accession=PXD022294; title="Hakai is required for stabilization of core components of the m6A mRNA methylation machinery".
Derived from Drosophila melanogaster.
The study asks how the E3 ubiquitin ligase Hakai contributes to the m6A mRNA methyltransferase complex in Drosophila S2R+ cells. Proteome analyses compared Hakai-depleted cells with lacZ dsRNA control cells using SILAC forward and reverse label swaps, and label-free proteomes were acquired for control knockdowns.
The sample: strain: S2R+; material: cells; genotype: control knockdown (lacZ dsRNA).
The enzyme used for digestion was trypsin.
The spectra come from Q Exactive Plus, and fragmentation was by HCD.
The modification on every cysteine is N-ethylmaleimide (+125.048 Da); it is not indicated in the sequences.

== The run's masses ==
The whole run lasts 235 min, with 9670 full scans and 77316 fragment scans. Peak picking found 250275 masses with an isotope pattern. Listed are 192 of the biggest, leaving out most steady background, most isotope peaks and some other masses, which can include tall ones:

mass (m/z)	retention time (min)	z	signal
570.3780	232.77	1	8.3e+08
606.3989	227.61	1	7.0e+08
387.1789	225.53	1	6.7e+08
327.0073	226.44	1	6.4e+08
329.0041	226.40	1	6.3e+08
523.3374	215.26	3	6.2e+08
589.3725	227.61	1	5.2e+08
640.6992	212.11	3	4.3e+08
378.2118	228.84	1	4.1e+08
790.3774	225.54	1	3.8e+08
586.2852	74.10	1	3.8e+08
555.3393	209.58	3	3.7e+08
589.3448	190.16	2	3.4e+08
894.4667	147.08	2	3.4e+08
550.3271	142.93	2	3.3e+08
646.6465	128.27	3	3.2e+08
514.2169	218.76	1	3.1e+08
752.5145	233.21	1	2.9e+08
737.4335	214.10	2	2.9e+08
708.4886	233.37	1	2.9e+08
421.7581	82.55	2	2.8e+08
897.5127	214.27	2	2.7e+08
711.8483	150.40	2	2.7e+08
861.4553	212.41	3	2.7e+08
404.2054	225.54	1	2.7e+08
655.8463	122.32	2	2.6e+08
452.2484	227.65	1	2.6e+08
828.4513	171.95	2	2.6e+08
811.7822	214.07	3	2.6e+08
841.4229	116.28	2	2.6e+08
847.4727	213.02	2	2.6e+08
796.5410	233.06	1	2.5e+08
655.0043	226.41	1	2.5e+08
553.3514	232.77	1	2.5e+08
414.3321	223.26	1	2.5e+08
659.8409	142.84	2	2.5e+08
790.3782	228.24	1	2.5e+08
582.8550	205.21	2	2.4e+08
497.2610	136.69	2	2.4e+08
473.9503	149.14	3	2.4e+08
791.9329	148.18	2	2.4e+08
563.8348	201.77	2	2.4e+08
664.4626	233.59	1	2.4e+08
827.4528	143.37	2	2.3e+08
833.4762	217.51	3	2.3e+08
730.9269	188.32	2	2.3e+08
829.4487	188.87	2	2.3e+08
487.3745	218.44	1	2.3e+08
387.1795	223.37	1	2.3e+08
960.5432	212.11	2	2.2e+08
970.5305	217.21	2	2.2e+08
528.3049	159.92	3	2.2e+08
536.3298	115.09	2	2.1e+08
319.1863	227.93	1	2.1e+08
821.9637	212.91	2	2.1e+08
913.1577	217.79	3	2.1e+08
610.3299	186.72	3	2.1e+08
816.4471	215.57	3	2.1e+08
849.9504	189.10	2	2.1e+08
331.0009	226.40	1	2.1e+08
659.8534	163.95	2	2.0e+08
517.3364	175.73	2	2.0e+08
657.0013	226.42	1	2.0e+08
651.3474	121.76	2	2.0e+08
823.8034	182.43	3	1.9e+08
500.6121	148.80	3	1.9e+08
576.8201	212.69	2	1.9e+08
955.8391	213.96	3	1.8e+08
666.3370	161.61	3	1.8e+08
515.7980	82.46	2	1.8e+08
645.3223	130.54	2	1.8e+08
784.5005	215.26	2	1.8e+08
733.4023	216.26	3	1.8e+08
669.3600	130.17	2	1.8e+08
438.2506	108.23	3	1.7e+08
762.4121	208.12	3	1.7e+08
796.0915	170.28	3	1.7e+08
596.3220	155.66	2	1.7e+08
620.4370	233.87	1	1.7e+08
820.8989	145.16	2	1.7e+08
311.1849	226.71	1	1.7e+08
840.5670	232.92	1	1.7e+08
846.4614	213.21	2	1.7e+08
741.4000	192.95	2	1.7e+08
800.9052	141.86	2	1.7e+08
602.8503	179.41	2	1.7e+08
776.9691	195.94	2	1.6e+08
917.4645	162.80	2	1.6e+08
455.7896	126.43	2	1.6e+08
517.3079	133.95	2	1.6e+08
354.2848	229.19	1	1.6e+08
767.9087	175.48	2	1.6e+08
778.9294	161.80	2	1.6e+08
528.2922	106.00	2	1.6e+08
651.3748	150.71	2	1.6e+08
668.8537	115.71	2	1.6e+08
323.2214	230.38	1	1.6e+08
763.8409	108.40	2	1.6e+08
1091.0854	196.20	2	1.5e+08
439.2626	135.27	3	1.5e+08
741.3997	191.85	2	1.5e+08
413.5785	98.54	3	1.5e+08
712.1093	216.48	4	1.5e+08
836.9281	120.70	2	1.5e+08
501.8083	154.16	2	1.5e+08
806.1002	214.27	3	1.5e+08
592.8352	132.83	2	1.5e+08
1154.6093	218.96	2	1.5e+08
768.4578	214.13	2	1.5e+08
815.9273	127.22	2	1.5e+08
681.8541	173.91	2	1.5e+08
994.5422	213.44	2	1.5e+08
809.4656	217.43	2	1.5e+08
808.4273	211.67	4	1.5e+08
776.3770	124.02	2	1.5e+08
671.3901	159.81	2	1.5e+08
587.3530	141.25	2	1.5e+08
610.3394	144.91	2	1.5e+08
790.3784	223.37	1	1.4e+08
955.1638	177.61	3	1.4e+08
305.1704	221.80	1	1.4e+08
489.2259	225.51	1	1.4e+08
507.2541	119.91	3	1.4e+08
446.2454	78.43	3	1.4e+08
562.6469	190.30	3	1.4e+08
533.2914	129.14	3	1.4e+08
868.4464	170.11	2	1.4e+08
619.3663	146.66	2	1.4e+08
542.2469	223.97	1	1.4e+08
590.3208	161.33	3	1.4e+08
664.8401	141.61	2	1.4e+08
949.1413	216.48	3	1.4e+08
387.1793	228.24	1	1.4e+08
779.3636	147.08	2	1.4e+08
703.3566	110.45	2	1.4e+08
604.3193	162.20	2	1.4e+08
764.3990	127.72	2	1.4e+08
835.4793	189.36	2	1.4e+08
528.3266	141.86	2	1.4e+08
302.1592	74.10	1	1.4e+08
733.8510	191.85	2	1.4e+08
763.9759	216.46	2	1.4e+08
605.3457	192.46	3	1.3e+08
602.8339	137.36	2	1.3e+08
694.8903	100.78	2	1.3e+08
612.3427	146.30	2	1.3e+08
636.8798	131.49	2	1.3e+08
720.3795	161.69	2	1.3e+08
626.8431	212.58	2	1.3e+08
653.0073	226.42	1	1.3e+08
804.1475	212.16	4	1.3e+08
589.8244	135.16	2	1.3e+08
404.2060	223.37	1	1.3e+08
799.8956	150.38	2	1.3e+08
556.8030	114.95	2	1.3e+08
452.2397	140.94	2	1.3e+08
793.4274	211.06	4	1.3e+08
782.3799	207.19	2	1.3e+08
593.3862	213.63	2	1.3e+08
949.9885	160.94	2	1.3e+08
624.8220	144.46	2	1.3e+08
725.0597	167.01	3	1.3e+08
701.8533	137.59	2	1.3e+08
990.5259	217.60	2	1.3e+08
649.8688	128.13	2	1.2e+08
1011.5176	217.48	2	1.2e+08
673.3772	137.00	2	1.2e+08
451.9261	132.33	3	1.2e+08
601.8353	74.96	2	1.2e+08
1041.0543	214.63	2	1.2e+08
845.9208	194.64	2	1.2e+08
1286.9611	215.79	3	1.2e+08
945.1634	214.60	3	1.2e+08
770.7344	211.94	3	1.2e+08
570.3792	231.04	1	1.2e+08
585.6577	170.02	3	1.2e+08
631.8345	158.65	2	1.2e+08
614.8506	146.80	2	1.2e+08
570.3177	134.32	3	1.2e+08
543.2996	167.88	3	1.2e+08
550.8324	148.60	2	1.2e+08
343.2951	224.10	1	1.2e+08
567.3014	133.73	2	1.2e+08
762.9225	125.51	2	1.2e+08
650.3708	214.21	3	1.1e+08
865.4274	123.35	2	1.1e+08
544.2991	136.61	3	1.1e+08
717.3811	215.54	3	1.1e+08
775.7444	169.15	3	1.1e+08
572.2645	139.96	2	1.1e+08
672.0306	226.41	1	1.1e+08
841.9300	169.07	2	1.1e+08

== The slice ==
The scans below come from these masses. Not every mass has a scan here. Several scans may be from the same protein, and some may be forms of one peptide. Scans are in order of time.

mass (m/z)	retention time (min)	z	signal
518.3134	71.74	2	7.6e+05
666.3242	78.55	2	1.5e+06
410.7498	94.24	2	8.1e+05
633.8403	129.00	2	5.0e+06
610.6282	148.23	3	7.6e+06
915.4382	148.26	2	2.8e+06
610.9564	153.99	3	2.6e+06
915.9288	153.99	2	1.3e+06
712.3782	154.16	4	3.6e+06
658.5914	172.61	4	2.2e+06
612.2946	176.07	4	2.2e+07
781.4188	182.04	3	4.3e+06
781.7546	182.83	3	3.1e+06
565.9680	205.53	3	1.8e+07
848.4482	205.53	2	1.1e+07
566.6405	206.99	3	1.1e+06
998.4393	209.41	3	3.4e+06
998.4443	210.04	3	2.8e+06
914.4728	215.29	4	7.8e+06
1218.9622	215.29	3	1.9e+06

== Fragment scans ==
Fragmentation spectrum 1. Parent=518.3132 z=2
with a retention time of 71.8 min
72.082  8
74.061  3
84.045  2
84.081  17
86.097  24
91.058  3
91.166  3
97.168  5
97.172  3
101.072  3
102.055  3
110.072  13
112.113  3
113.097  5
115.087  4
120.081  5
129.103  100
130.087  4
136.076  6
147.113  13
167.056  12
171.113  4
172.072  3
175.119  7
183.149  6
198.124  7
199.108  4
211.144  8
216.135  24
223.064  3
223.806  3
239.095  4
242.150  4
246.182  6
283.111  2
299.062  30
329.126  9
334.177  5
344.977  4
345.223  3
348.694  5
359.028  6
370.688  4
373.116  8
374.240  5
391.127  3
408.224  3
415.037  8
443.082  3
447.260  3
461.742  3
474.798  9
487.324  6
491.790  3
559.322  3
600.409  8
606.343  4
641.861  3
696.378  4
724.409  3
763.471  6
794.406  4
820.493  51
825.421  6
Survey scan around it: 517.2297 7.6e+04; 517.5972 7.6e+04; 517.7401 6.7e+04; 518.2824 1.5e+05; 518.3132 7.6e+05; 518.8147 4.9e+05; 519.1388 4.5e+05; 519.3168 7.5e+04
Possible sequences: {"SKGYIIQVK": "99%"}
Identified fragments: y1-H2O at 129.103 | y7 at 820.493 | b2 at 216.135 | Imm-L/I at 86.097 | Imm-K-NH3 at 84.081 | y1 at 147.113 | y8²⁺ at 474.798 | Imm-V at 72.082 | y5 at 600.409 | b2-H2O at 198.124 | y6 at 763.471 | y2 at 246.182 | Imm-Y at 136.076 | y4 at 487.324 | internal GYI at 334.177 | y3 at 374.240 | b2-NH3 at 199.108 | y1-NH3 at 130.087 | Imm-Q at 101.072 | internal GYII at 447.260 | Imm-Q-NH3 at 84.045

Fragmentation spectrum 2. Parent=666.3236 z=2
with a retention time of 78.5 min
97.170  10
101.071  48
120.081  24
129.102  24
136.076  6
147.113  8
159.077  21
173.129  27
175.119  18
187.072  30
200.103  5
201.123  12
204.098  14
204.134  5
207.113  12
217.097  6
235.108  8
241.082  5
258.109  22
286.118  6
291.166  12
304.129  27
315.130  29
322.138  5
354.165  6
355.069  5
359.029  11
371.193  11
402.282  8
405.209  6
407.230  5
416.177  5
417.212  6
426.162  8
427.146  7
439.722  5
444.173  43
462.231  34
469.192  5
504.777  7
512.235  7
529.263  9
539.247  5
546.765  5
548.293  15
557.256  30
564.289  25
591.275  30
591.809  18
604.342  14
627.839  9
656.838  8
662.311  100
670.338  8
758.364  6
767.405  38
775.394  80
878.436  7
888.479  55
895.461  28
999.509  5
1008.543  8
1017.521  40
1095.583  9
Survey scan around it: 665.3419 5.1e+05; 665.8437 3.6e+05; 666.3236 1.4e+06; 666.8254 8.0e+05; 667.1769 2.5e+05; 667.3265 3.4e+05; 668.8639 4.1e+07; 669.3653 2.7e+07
Possible sequences: {"DAQELIAEGNSGK": "99%"}
Identified fragments: y7 at 662.311 | y8 at 775.394 | y9 at 888.479 | Imm-Q at 101.071 | b4 at 444.173 | y10 at 1017.521 | y5 at 462.231 | b5 at 557.256 | y6 at 591.275 | b2 at 187.072 | b3 at 315.130 | y11-H2O²⁺ at 564.289 | y1-H2O at 129.102 | internal QE at 258.109 | a2 at 159.077 | y3 at 291.166 | internal QEL at 371.193 | a5 at 529.263 | b4-H2O at 426.162 | y1 at 147.113 | b6 at 670.338 | b4-NH3 at 427.146 | y4 at 405.209 | y8-NH3 at 758.364 | y2 at 204.134 | y10-H2O at 999.509 | b5-H2O at 539.247 | a4 at 416.177 | internal AQ at 200.103
Likely interfering peptide: FSSLQYSDKVR, 2+, precursor 665.34. Ions: y1 at 175.119 | b2 at 235.108 | b3 at 322.138 | y3 at 402.282 | y5 at 604.342 | y6 at 767.405 | y7 at 895.461 | y8 at 1008.543 | y9 at 1095.583

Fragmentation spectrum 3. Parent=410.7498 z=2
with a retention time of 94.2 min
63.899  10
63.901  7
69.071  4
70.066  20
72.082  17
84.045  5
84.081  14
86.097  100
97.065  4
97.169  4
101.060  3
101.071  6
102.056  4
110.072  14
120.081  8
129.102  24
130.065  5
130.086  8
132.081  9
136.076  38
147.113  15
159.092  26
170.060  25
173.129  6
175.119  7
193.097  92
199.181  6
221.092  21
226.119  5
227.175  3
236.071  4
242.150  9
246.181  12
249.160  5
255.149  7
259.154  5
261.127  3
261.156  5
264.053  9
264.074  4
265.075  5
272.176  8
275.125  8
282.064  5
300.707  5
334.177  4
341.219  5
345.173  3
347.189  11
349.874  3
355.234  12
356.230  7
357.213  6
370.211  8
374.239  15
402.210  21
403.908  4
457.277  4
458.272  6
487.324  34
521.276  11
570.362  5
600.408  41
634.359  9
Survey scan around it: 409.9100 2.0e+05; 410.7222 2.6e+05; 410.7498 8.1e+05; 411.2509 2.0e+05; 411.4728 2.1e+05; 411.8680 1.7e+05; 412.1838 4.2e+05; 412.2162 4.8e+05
Relative to scan 1, this peptide measures about 215.13 Da lighter. Shared peaks include scan 1's y1, y2, y3, y4 and y5.
Possible sequences: {"GYIIQVK": "95%"}
Identified fragments: Imm-L/I at 86.097 | a2 at 193.097 | y5 at 600.408 | Imm-Y at 136.076 | y4 at 487.324 | y1-H2O at 129.102 | b2 at 221.092 | Imm-V at 72.082 | y3 at 374.239 | y1 at 147.113 | Imm-K-NH3 at 84.081 | internal IIQ at 355.234 | y2 at 246.181 | internal IQ at 242.150 | y1-NH3 at 130.086 | y3-H2O at 356.230 | y3-NH3 at 357.213 | Imm-Q at 101.071 | internal II-CO at 199.181 | y5²⁺ at 300.707 | Imm-Q-NH3 at 84.045 | internal IQV at 341.219 | b3 at 334.177 | internal II at 227.175

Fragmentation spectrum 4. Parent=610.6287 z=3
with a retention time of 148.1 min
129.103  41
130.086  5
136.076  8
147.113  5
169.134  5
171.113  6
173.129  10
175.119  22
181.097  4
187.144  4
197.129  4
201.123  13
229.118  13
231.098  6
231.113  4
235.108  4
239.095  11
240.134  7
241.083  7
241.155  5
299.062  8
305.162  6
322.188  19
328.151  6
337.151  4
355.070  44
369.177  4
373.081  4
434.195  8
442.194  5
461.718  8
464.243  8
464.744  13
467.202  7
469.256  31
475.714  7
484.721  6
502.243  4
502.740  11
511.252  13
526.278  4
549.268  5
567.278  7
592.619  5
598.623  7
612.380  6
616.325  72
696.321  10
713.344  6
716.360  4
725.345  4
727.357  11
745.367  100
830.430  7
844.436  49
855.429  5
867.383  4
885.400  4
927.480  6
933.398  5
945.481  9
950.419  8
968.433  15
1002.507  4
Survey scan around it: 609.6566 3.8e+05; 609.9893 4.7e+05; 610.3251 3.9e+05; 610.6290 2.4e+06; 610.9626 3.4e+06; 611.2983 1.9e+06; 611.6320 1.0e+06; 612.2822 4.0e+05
Possible sequences: {"EEKPTENGTVEFFFR": "99%"}
Identified fragments: y5 at 745.367 | y4 at 616.325 | y6 at 844.436 | y3 at 469.256 | y1 at 175.119 | y2 at 322.188 | b9-H2O at 968.433 | internal VE at 229.118 | internal TV at 201.123 | y5-H2O at 727.357 | internal TV-CO at 173.129 | b6-H2O at 696.321 | y7 at 945.481 | y7-H2O²⁺ at 464.243 | b8-H2O²⁺ at 434.195 | b2-H2O at 241.083 | b5-H2O at 567.278 | y2-NH3 at 305.162 | b9-H2O²⁺ at 484.721 | y7-H2O at 927.480 | y12-H2O²⁺ at 713.344 | a2 at 231.098 | internal PTE at 328.151 | internal PTEN at 442.194 | y8 at 1002.507 | b8-H2O at 867.383 | b8 at 885.400 | b3-H2O at 369.177

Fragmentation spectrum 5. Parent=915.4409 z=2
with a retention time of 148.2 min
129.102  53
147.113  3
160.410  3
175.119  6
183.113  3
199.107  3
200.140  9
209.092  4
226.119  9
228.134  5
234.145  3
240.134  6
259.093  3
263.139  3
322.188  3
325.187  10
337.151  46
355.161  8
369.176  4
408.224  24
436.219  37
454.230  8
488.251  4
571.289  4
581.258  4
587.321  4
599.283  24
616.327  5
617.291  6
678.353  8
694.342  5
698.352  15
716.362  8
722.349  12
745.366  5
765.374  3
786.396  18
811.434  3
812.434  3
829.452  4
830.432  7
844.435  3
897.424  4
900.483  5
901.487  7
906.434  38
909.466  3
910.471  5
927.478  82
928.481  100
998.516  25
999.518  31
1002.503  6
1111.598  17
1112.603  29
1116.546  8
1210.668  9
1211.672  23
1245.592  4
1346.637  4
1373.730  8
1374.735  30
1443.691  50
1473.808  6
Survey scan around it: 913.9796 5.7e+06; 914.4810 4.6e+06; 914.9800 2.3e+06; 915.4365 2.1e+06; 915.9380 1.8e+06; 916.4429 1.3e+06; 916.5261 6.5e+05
The same neutral mass as scan 4, at another charge and at about the same time. Shared peaks include that scan's y1, y2, y4, y5, y6 and y8.
Possible sequences: {"EEKPTENGTVEFFFR": "99%"}
Identified fragments: y7-H2O at 927.478 | y12 at 1443.691 | prec-H2O²⁺ at 906.434 | y13²⁺ at 786.396 | y12²⁺ at 722.349 | y9 at 1116.546 | y1 at 175.119 | y8 at 1002.503 | y4 at 616.327 | y5 at 745.366 | y11 at 1346.637 | y10 at 1245.592 | b3-H2O at 369.176 | y2 at 322.188 | y6 at 844.435 | b2 at 259.093

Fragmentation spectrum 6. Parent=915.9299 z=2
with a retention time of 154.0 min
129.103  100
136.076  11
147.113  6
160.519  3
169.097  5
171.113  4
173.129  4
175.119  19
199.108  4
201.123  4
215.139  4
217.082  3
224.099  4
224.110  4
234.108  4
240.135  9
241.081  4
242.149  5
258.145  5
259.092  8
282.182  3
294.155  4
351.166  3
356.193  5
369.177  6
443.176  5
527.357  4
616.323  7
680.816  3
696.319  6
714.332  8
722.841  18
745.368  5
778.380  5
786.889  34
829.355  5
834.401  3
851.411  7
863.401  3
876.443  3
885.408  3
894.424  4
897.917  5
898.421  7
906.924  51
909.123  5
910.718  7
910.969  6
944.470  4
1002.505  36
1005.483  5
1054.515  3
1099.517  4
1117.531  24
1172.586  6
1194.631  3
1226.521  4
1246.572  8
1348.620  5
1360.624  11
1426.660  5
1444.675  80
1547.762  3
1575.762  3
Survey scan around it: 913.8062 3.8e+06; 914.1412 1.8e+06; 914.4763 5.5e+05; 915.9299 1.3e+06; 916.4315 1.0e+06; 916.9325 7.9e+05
Against scan 5, this peptide measures about 0.98 Da heavier. The peaks in common include that scan's b2, y1, y4, y5 and y8. Shifted by that mass, divided by the ion's charge: that scan's y9 to 1117.531, y10 to 1246.572, y12 to 1444.675, y12²⁺ to 722.841, y13²⁺ to 786.889.
Possible sequences: {"EEKPTEN(+0.98)GTVEFFFR": "99%"}
Identified fragments: y12 at 1444.675 | prec-H2O²⁺ at 906.924 | y8 at 1002.505 | y13²⁺ at 786.889 | y9 at 1117.531 | y1 at 175.119 | y12²⁺ at 722.841 | internal EK-H2O at 240.135 | y10 at 1246.572 | b2 at 259.092 | b6 at 714.332 | y4 at 616.323 | y14²⁺ at 851.411 | b6-H2O at 696.319 | b3-H2O at 369.177 | y13-NH3²⁺ at 778.380 | y12-H2O at 1426.660 | b7 at 829.355 | y5 at 745.368 | internal EK at 258.145 | internal PTEN(+0.98) at 443.176 | internal PT at 199.108 | internal TV at 201.123 | b2-H2O at 241.081 | internal TV-CO at 173.129 | internal PT-CO at 171.113 | y9-H2O at 1099.517

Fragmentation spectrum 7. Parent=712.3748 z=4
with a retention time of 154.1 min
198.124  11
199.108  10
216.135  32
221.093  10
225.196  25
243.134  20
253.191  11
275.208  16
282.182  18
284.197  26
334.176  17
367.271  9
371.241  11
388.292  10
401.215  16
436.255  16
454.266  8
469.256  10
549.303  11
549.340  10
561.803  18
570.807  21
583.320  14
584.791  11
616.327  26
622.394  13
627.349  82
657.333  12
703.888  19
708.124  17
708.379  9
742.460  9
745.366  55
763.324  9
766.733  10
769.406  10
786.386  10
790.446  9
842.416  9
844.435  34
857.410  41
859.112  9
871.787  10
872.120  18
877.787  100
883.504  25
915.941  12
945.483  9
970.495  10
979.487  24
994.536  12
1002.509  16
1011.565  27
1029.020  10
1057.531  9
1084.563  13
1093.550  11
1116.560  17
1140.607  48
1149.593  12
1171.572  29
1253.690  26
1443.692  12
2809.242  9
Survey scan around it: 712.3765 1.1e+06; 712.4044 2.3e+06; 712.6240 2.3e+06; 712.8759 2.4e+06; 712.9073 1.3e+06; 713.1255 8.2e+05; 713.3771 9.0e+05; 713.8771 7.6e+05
Compared with scan 5, the neutral mass is about 1016.60 Da heavier. Recurring here: that scan's y4, y5, y6, y8 and y12.
Possible sequences: {"SKGYIIQVKEEKPTENGTVEFFFR": "99%"}
Identified fragments: y22³⁺ at 877.787 | y5 at 745.366 | y6 at 844.435 | b2 at 216.135 | y4 at 616.327 | y16²⁺ at 979.487 | prec-NH3⁴⁺ at 708.124 | internal GYI at 334.176 | b8-H2O²⁺ at 436.255 | y8 at 1002.509 | y12 at 1443.692 | y19²⁺ at 1149.593 | b5 at 549.303 | b2-H2O at 198.124 | y3 at 469.256 | y17²⁺ at 1029.020 | b2-NH3 at 199.108 | y19³⁺ at 766.733 | internal GY at 221.093 | prec-NH3⁴⁺ isotope at 708.379 | b7 at 790.446 | y7 at 945.483
Likely interfering peptide: GILEQNFSFLKK, 2+, precursor 712.40. Ions: y2 at 275.208 | b3 at 284.197 | y3 at 388.292 | y5 at 622.394 | y7 at 883.504 | y8 at 1011.565 | y9 at 1140.607 | y10 at 1253.690

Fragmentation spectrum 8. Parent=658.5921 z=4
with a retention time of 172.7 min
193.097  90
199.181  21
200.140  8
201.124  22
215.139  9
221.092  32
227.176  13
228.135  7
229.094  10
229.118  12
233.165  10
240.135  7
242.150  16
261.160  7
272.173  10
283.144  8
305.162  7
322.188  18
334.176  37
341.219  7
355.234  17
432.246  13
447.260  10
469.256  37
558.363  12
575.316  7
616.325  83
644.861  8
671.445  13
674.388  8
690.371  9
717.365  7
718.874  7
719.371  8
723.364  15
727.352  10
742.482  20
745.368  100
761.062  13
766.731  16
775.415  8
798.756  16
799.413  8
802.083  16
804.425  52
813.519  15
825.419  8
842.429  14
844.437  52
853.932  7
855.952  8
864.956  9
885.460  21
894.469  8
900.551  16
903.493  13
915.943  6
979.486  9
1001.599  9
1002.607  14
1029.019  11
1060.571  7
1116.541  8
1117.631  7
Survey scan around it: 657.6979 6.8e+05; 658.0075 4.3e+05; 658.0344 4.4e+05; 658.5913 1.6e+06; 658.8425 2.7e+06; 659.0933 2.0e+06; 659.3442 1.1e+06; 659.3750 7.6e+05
Compared with scan 7, this peptide measures about 215.13 Da lighter. Shared peaks include scan 7's y3, y4, y5, y6, y16²⁺, y17²⁺ and y19³⁺. Shifted by that mass: that scan's b5 to 334.176 (b3 here), b7 to 575.316 (b5 here).
Possible sequences: {"GYIIQVKEEKPTENGTVEFFFR": "99%"}
Identified fragments: y5 at 745.368 | a2 at 193.097 | y4 at 616.325 | y6 at 844.437 | y20³⁺ at 804.425 | y3 at 469.256 | b3 at 334.176 | b2 at 221.092 | internal TV at 201.124 | internal II-CO at 199.181 | b16-H2O²⁺ at 885.460 | y2 at 322.188 | internal IIQ at 355.234 | internal IQ at 242.150 | y19³⁺ at 766.731 | internal II at 227.176 | internal VE at 229.118 | y17²⁺ at 1029.019 | b4 at 447.260 | y5-H2O at 727.352 | y16²⁺ at 979.486 | y9 at 1116.541 | b6 at 674.388 | b16²⁺ at 894.469 | internal QV-CO at 200.140 | internal IQV at 341.219 | internal QV at 228.135 | b5 at 575.316 | b9 at 1060.571 | y2-NH3 at 305.162

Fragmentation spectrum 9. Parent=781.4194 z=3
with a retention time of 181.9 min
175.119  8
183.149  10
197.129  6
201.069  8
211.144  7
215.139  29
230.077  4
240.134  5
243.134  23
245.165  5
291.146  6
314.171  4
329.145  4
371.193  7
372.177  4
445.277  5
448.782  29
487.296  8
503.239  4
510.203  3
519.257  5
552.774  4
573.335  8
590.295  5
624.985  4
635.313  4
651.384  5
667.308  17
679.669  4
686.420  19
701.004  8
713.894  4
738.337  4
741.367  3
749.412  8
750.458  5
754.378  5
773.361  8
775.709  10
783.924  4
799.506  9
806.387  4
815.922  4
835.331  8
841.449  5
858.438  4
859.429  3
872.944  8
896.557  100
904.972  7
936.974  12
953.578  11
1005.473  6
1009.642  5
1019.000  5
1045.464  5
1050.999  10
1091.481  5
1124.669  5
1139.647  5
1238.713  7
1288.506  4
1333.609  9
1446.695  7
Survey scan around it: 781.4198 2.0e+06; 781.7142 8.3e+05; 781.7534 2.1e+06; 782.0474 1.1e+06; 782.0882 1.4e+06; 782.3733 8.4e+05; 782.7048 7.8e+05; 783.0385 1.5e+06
Possible sequences: {"LEQKPFDM(+15.99)VNDLPILQQAVK": "99%"}
Identified fragments: y8 at 896.557 | y8²⁺ at 448.782 | a2 at 215.139 | b2 at 243.134 | y6 at 686.420 | b11²⁺ at 667.308 | internal LP-CO at 183.149 | y7 at 799.506 | b11 at 1333.609 | y5 at 573.335 | internal LP at 211.144 | b3 at 371.193 | b12 at 1446.695 | y11 at 1238.713 | b8 at 1005.473 | y9 at 1009.642 | y10 at 1124.669 | internal PILQQA at 651.384 | y4 at 445.277 | b8²⁺ at 503.239 | internal ND at 230.077 | internal VND at 329.145 | b7 at 858.438 | b9²⁺ at 552.774

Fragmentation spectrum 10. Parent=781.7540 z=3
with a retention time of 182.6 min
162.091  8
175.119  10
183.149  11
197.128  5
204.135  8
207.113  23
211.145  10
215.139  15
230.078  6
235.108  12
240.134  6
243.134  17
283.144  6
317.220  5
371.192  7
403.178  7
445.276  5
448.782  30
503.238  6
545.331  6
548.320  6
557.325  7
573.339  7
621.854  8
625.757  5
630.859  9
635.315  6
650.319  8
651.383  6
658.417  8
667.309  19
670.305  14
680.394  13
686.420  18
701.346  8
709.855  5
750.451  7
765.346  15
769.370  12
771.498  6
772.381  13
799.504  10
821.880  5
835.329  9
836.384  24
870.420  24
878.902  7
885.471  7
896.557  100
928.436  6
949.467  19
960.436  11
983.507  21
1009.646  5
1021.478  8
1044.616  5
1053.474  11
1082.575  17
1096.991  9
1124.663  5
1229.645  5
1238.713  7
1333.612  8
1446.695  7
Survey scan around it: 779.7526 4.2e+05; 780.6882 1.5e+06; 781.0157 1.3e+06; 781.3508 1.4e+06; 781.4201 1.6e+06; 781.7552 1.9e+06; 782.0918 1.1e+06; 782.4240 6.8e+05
Possible sequences: {"LEQKPFDM(+15.99)VNDLPILQQAVK at M+1": "98%"}
Identified fragments: y8 at 896.557 | y8²⁺ at 448.782 | b11²⁺ at 667.309 | y6 at 686.420 | b2 at 243.134 | a2 at 215.139 | b13²⁺ at 772.381 | y7 at 799.504 | b11 at 1333.612 | b15²⁺ at 885.471 | b3 at 371.192 | y5 at 573.339 | b12 at 1446.695 | y11 at 1238.713 | b8²⁺ at 503.238 | internal PILQQA at 651.383 | y3 at 317.220 | y10 at 1124.663 | y4 at 445.276 | y9 at 1009.646

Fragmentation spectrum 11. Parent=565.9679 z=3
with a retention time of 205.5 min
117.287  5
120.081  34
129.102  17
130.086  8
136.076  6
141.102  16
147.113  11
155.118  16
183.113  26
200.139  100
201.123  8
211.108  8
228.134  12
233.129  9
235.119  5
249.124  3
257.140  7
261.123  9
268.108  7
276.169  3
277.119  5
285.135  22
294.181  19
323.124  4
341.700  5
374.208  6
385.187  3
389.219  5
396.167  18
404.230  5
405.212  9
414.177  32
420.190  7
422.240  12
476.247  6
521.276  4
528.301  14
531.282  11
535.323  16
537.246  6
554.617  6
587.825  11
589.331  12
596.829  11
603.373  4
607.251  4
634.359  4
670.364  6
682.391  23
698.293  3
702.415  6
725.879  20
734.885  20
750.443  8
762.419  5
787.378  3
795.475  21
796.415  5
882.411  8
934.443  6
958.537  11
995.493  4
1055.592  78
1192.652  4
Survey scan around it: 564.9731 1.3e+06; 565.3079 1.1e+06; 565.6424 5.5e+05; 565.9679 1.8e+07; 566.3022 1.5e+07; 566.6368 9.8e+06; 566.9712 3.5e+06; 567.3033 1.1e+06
Possible sequences: {"NIEFHPYLFIQFK": "99%"}
Identified fragments: a2 at 200.139 | y8 at 1055.592 | Imm-F at 120.081 | internal EFH at 414.177 | y5 at 682.391 | internal FH at 285.135 | y6 at 795.475 | y11²⁺ at 734.885 | y11-H2O²⁺ at 725.879 | y2 at 294.181 | internal EFH-H2O at 396.167 | y1-H2O at 129.102 | y4 at 535.323 | y8²⁺ at 528.301 | b2 at 228.134 | y3 at 422.240 | y7 at 958.537 | y1 at 147.113 | y9²⁺ at 596.829 | internal PY-CO at 233.129 | y3-NH3 at 405.212 | internal PY at 261.123 | y1-NH3 at 130.086 | b2-NH3 at 211.108 | internal FH-CO at 257.140 | y10²⁺ at 670.364 | Imm-Y at 136.076 | internal PYL at 374.208 | internal FIQ at 389.219 | y5²⁺ at 341.700 | y3-H2O at 404.230 | internal EF at 277.119 | internal PYLFIQ at 762.419 | internal HP at 235.119 | internal PYLFI at 634.359 | internal PYLF at 521.276 | y9 at 1192.652 | y2-H2O at 276.169 | internal EF-CO at 249.124

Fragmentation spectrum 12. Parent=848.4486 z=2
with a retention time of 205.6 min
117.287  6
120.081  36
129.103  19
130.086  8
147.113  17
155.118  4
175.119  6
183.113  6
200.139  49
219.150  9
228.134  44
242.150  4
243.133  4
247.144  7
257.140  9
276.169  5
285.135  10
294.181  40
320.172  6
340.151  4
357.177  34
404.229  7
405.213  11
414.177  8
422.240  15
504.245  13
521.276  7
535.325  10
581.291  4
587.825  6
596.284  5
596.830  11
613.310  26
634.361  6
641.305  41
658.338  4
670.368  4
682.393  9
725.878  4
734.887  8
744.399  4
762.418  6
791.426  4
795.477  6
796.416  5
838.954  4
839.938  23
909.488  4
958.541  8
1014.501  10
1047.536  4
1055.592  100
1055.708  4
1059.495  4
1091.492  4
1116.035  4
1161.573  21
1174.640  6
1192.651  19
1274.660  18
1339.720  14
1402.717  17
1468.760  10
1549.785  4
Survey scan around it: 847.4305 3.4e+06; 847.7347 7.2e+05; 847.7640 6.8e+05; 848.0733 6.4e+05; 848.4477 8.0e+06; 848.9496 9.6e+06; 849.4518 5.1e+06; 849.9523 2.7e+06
The same neutral mass as scan 11, at another charge and at about the same time. Shared peaks include that scan's y5, y6, y7, y8, y9, y9²⁺, y10²⁺ and y11²⁺.
Possible sequences: {"NIEFHPYLFIQFK": "99%"}
Identified fragments: y8 at 1055.592 | a2 at 200.139 | b2 at 228.134 | b5 at 641.305 | y2 at 294.181 | Imm-F at 120.081 | b3 at 357.177 | a5 at 613.310 | prec-NH3²⁺ at 839.938 | b9 at 1161.573 | y1-H2O at 129.103 | y9 at 1192.651 | b10 at 1274.660 | b11 at 1402.717 | y1 at 147.113 | y3 at 422.240 | y10 at 1339.720 | b4 at 504.245 | y3-NH3 at 405.213 | y9²⁺ at 596.830 | y4 at 535.325 | y11 at 1468.760 | internal FH at 285.135 | b8 at 1014.501 | internal FH-CO at 257.140 | y5 at 682.393 | internal EFH at 414.177 | y11²⁺ at 734.887 | y7 at 958.541 | y1-NH3 at 130.086 | internal PYLF at 521.276 | y3-H2O at 404.229 | internal PYLFIQ at 762.418 | y6 at 795.477 | internal PYLFI at 634.361 | y2-H2O at 276.169 | internal IQ at 242.150 | b3-NH3 at 340.151 | b9²⁺ at 581.291 | y12²⁺ at 791.426 | internal IE at 243.133 | y11-H2O²⁺ at 725.878 | y10²⁺ at 670.368 | b12 at 1549.785

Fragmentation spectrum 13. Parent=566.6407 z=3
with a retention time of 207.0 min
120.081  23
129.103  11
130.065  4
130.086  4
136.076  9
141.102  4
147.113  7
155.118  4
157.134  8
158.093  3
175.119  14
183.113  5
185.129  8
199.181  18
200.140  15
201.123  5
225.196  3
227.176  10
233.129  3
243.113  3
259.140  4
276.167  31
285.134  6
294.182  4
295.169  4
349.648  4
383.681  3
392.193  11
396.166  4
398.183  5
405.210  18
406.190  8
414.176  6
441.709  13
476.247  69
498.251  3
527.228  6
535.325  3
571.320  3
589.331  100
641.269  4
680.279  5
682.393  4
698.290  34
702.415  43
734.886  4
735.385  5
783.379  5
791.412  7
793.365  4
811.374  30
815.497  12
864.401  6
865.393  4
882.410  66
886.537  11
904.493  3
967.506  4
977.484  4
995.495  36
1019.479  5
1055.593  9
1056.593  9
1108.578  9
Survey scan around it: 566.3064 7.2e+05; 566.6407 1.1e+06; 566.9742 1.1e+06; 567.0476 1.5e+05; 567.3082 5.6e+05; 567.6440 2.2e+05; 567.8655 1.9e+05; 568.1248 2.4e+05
Possible sequences: {"NIEFHPYLFIQFK at M+2": "80%", "none of these": "20%"}
Identified fragments: Imm-F at 120.081 | y3-NH3 at 405.210 | a2 at 200.140 | y1-H2O at 129.103 | Imm-Y at 136.076 | y8 isotope at 1056.593 | y8 at 1055.593 | y1 at 147.113 | y11²⁺ isotope at 735.385 | y1-NH3 at 130.086 | y5 at 682.393 | y2 at 294.182 | y11²⁺ at 734.886 | y4 at 535.325

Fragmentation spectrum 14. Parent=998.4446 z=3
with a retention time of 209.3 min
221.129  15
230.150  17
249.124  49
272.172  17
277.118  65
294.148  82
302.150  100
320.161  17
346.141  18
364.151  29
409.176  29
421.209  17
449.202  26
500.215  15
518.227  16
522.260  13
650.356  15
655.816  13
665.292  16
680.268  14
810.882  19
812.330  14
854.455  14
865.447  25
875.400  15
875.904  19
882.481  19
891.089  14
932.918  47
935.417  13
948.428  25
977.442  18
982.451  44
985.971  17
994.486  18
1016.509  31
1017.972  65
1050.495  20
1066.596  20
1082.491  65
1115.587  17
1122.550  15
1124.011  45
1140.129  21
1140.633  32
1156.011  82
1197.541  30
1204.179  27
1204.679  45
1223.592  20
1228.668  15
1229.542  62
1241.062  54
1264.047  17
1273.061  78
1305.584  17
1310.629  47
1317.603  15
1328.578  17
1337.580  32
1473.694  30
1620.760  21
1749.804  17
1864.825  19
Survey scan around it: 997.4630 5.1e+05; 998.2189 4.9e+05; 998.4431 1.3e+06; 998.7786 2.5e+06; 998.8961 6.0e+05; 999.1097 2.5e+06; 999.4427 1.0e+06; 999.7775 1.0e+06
Possible sequences: {"ATFESFM(+15.99)EAVDEFYSTQESQKIDM(+15.99)K": "99%"}
Identified fragments: b3-H2O at 302.150 | y19²⁺ at 1156.011 | y2 at 294.148 | y21²⁺ at 1273.061 | y18²⁺ at 1082.491 | y2-NH3 at 277.118 | y17²⁺ at 1017.972 | y20²⁺ at 1229.542 | y21-CH4SO²⁺ at 1241.062 | internal TF at 249.124 | y11 at 1310.629 | y15²⁺ at 932.918 | y19-CH4SO²⁺ at 1124.011 | y16²⁺ at 982.451 | y22²⁺ at 1337.580 | y12 at 1473.694 | y20-CH4SO²⁺ at 1197.541 | y3 at 409.176 | internal FES at 364.151 | b4 at 449.202 | y7 at 865.447 | y13 at 1620.760 | y18-CH4SO²⁺ at 1050.495 | y10 at 1223.592 | y14²⁺ isotope at 875.904 | y15 at 1864.825 | y13²⁺ at 810.882 | internal FES-H2O at 346.141 | y8 at 994.486 | b3 at 320.161 | y22-CH4SO²⁺ at 1305.584 | y2-CH4SO at 230.150 | y17-CH4SO²⁺ at 985.971 | y21-H2O²⁺ at 1264.047 | y22-H2O²⁺ at 1328.578 | a4 at 421.209 | y14 at 1749.804 | b5-H2O at 518.227 | b6-H2O at 665.292 | internal TF-CO at 221.129 | y9 at 1122.550 | y5 at 650.356 | y14²⁺ at 875.400 | b7-H2O at 812.330 | y4 at 522.260 | y11²⁺ at 655.816

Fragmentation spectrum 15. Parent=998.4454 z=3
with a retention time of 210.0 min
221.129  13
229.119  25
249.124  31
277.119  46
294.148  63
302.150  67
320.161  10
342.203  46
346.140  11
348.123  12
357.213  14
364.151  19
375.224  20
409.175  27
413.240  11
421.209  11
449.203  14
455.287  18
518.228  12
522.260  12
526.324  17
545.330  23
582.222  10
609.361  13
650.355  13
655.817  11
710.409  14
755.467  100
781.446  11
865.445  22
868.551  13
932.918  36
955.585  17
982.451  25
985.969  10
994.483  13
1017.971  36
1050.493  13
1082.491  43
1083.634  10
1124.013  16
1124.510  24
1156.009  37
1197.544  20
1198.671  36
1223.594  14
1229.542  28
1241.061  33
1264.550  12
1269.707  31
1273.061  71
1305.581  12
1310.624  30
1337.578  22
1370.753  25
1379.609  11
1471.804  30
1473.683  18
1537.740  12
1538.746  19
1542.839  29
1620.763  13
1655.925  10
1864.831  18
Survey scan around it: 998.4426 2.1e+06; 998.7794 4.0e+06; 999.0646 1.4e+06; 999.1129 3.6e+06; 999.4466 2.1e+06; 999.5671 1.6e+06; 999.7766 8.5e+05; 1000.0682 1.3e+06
Same precursor as scan 14. Recurring here: that scan's y15²⁺, y16²⁺, y17²⁺, y18²⁺, y19²⁺, y20²⁺, y21²⁺ and y22²⁺.
Possible sequences: {"ATFESFM(+15.99)EAVDEFYSTQESQKIDM(+15.99)K": "99%"}
Identified fragments: y21²⁺ at 1273.061 | b3-H2O at 302.150 | y2 at 294.148 | y2-NH3 at 277.119 | y18²⁺ at 1082.491 | y19²⁺ at 1156.009 | y17²⁺ at 1017.971 | y15²⁺ at 932.918 | y21-CH4SO²⁺ at 1241.061 | internal TF at 249.124 | y11 at 1310.624 | y20²⁺ at 1229.542 | y3 at 409.175 | y16²⁺ at 982.451 | y19-CH4SO²⁺ isotope at 1124.510 | y7 at 865.445 | y22²⁺ at 1337.578 | y20-CH4SO²⁺ at 1197.544 | internal FES at 364.151 | y15 at 1864.831 | y12 at 1473.683 | y19-CH4SO²⁺ at 1124.013 | b4 at 449.203 | y10 at 1223.594 | internal KID at 357.213 | y5 at 650.355 | internal TF-CO at 221.129 | y8 at 994.483 | y18-CH4SO²⁺ at 1050.493 | y13 at 1620.763 | internal M(+15.99)EA at 348.123 | b5-H2O at 518.228 | y4 at 522.260 | y21-NH3²⁺ at 1264.550 | y22-CH4SO²⁺ at 1305.581 | internal FES-H2O at 346.140 | y11²⁺ at 655.817 | a4 at 421.209 | y17-CH4SO²⁺ at 985.969 | b3 at 320.161
Likely interfering peptide: DLIIATTADQSLPIGIEVK, 2+, precursor 999.07. Ions: b2 at 229.119 | b3 at 342.203 | y3 at 375.224 | b4 at 455.287 | b5 at 526.324 | y5 at 545.330 | y7 at 755.467 | y8 at 868.551 | y9 at 955.585 | y11 at 1198.671 | y12 at 1269.707 | y13 at 1370.753 | y14 at 1471.804 | y15 at 1542.839 | y16 at 1655.925

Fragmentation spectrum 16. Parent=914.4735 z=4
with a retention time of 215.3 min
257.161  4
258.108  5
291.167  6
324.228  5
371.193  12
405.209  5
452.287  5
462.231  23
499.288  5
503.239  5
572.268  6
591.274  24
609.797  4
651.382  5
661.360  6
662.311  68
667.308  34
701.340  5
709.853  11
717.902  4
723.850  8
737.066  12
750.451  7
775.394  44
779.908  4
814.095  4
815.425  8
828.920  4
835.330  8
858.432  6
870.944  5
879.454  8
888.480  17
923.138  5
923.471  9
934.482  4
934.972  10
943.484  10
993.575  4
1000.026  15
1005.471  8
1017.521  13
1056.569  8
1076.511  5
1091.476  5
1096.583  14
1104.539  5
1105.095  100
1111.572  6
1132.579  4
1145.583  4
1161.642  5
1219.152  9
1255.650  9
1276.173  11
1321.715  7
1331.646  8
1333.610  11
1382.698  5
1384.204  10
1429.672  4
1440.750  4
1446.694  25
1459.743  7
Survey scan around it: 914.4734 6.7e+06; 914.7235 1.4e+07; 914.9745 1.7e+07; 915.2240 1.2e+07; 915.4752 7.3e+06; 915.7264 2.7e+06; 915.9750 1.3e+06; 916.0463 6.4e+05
Against scan 9, the neutral mass is about 1312.63 Da heavier. The peaks in common include scan 9's b3, b7, b8, b8²⁺, b11, b11²⁺ and b12. Moved by the same mass, divided by the ion's charge: scan 9's y8²⁺ to 1105.095 (y21²⁺ here).
Possible sequences: {"LEQKPFDM(+15.99)VNDLPILQQAVKDAQELIAEGNSGK": "99%"}
Identified fragments: y21²⁺ at 1105.095 | y7 at 662.311 | y8 at 775.394 | b11²⁺ at 667.308 | b12 at 1446.694 | y6 at 591.274 | y5 at 462.231 | y9 at 888.480 | y19²⁺ at 1000.026 | y21-NH3²⁺ at 1096.583 | y10 at 1017.521 | b3 at 371.193 | y21³⁺ at 737.066 | y24²⁺ at 1276.173 | b11 at 1333.610 | b24²⁺ at 1384.204 | y18-NH3²⁺ at 934.972 | y18²⁺ at 943.484 | y23²⁺ at 1219.152 | b24³⁺ isotope at 923.471 | b22²⁺ at 1255.650 | y20²⁺ at 1056.569 | b8 at 1005.471 | y17²⁺ at 879.454 | b12²⁺ at 723.850 | y13 at 1331.646 | y16²⁺ at 815.425 | y14 at 1459.743 | b7 at 858.432 | y3 at 291.167 | b4 at 499.288 | internal PILQQA at 651.382 | b8²⁺ at 503.239 | y4 at 405.209 | internal LPI at 324.228 | y22²⁺ at 1161.642 | internal EQ at 258.108 | y17-NH3²⁺ at 870.944 | b12-CH4SO at 1382.698 | b24³⁺ at 923.138 | internal PILQ at 452.287 | b9 at 1104.539 | y11 at 1145.583 | b14²⁺ at 828.920 | y18-H2O²⁺ at 934.482 | internal QK at 257.161 | b25²⁺ at 1440.750 | y15²⁺ at 779.908 | b10²⁺ at 609.797 | b12-NH3 at 1429.672

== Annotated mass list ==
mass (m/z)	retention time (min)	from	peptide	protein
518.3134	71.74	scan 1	SKGYIIQVK	Clbn
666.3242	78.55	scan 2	DAQELIAEGNSGK	Clbn
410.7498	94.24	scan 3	GYIIQVK	Clbn
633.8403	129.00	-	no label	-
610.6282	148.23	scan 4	EEKPTENGTVEFFFR	Clbn
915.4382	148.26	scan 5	EEKPTENGTVEFFFR	Clbn
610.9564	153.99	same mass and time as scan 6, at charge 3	EEKPTEN(+0.98)GTVEFFFR	Clbn
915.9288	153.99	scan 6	EEKPTEN(+0.98)GTVEFFFR	Clbn
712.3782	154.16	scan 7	SKGYIIQVKEEKPTENGTVEFFFR	Clbn
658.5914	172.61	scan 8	GYIIQVKEEKPTENGTVEFFFR	Clbn
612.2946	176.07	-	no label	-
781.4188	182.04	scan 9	LEQKPFDM(+15.99)VNDLPILQQAVK	Clbn
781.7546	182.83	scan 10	LEQKPFDM(+15.99)VNDLPILQQAVK at M+1	Clbn
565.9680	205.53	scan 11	NIEFHPYLFIQFK	Clbn
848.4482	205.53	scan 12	NIEFHPYLFIQFK	Clbn
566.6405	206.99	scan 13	NIEFHPYLFIQFK at M+2 (uncertain)	Clbn, if the peptide is right
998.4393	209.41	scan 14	ATFESFM(+15.99)EAVDEFYSTQESQKIDM(+15.99)K	Clbn
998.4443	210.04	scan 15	ATFESFM(+15.99)EAVDEFYSTQESQKIDM(+15.99)K	Clbn
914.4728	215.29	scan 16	LEQKPFDM(+15.99)VNDLPILQQAVKDAQELIAEGNSGK	Clbn
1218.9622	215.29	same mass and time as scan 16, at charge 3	LEQKPFDM(+15.99)VNDLPILQQAVKDAQELIAEGNSGK	Clbn

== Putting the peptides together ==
- Scans 1, 2, 3, 4, 5, 6, 7, 8, 9, 10, 11, 12, 14, 15 and 16: 10 peptides of Ribosome quality control complex subunit NEMF homolog (Clbn, Q9VBX1). These scans cover residues 243-312 and 317-341 of its 992 residues. Scan 13 may belong here too.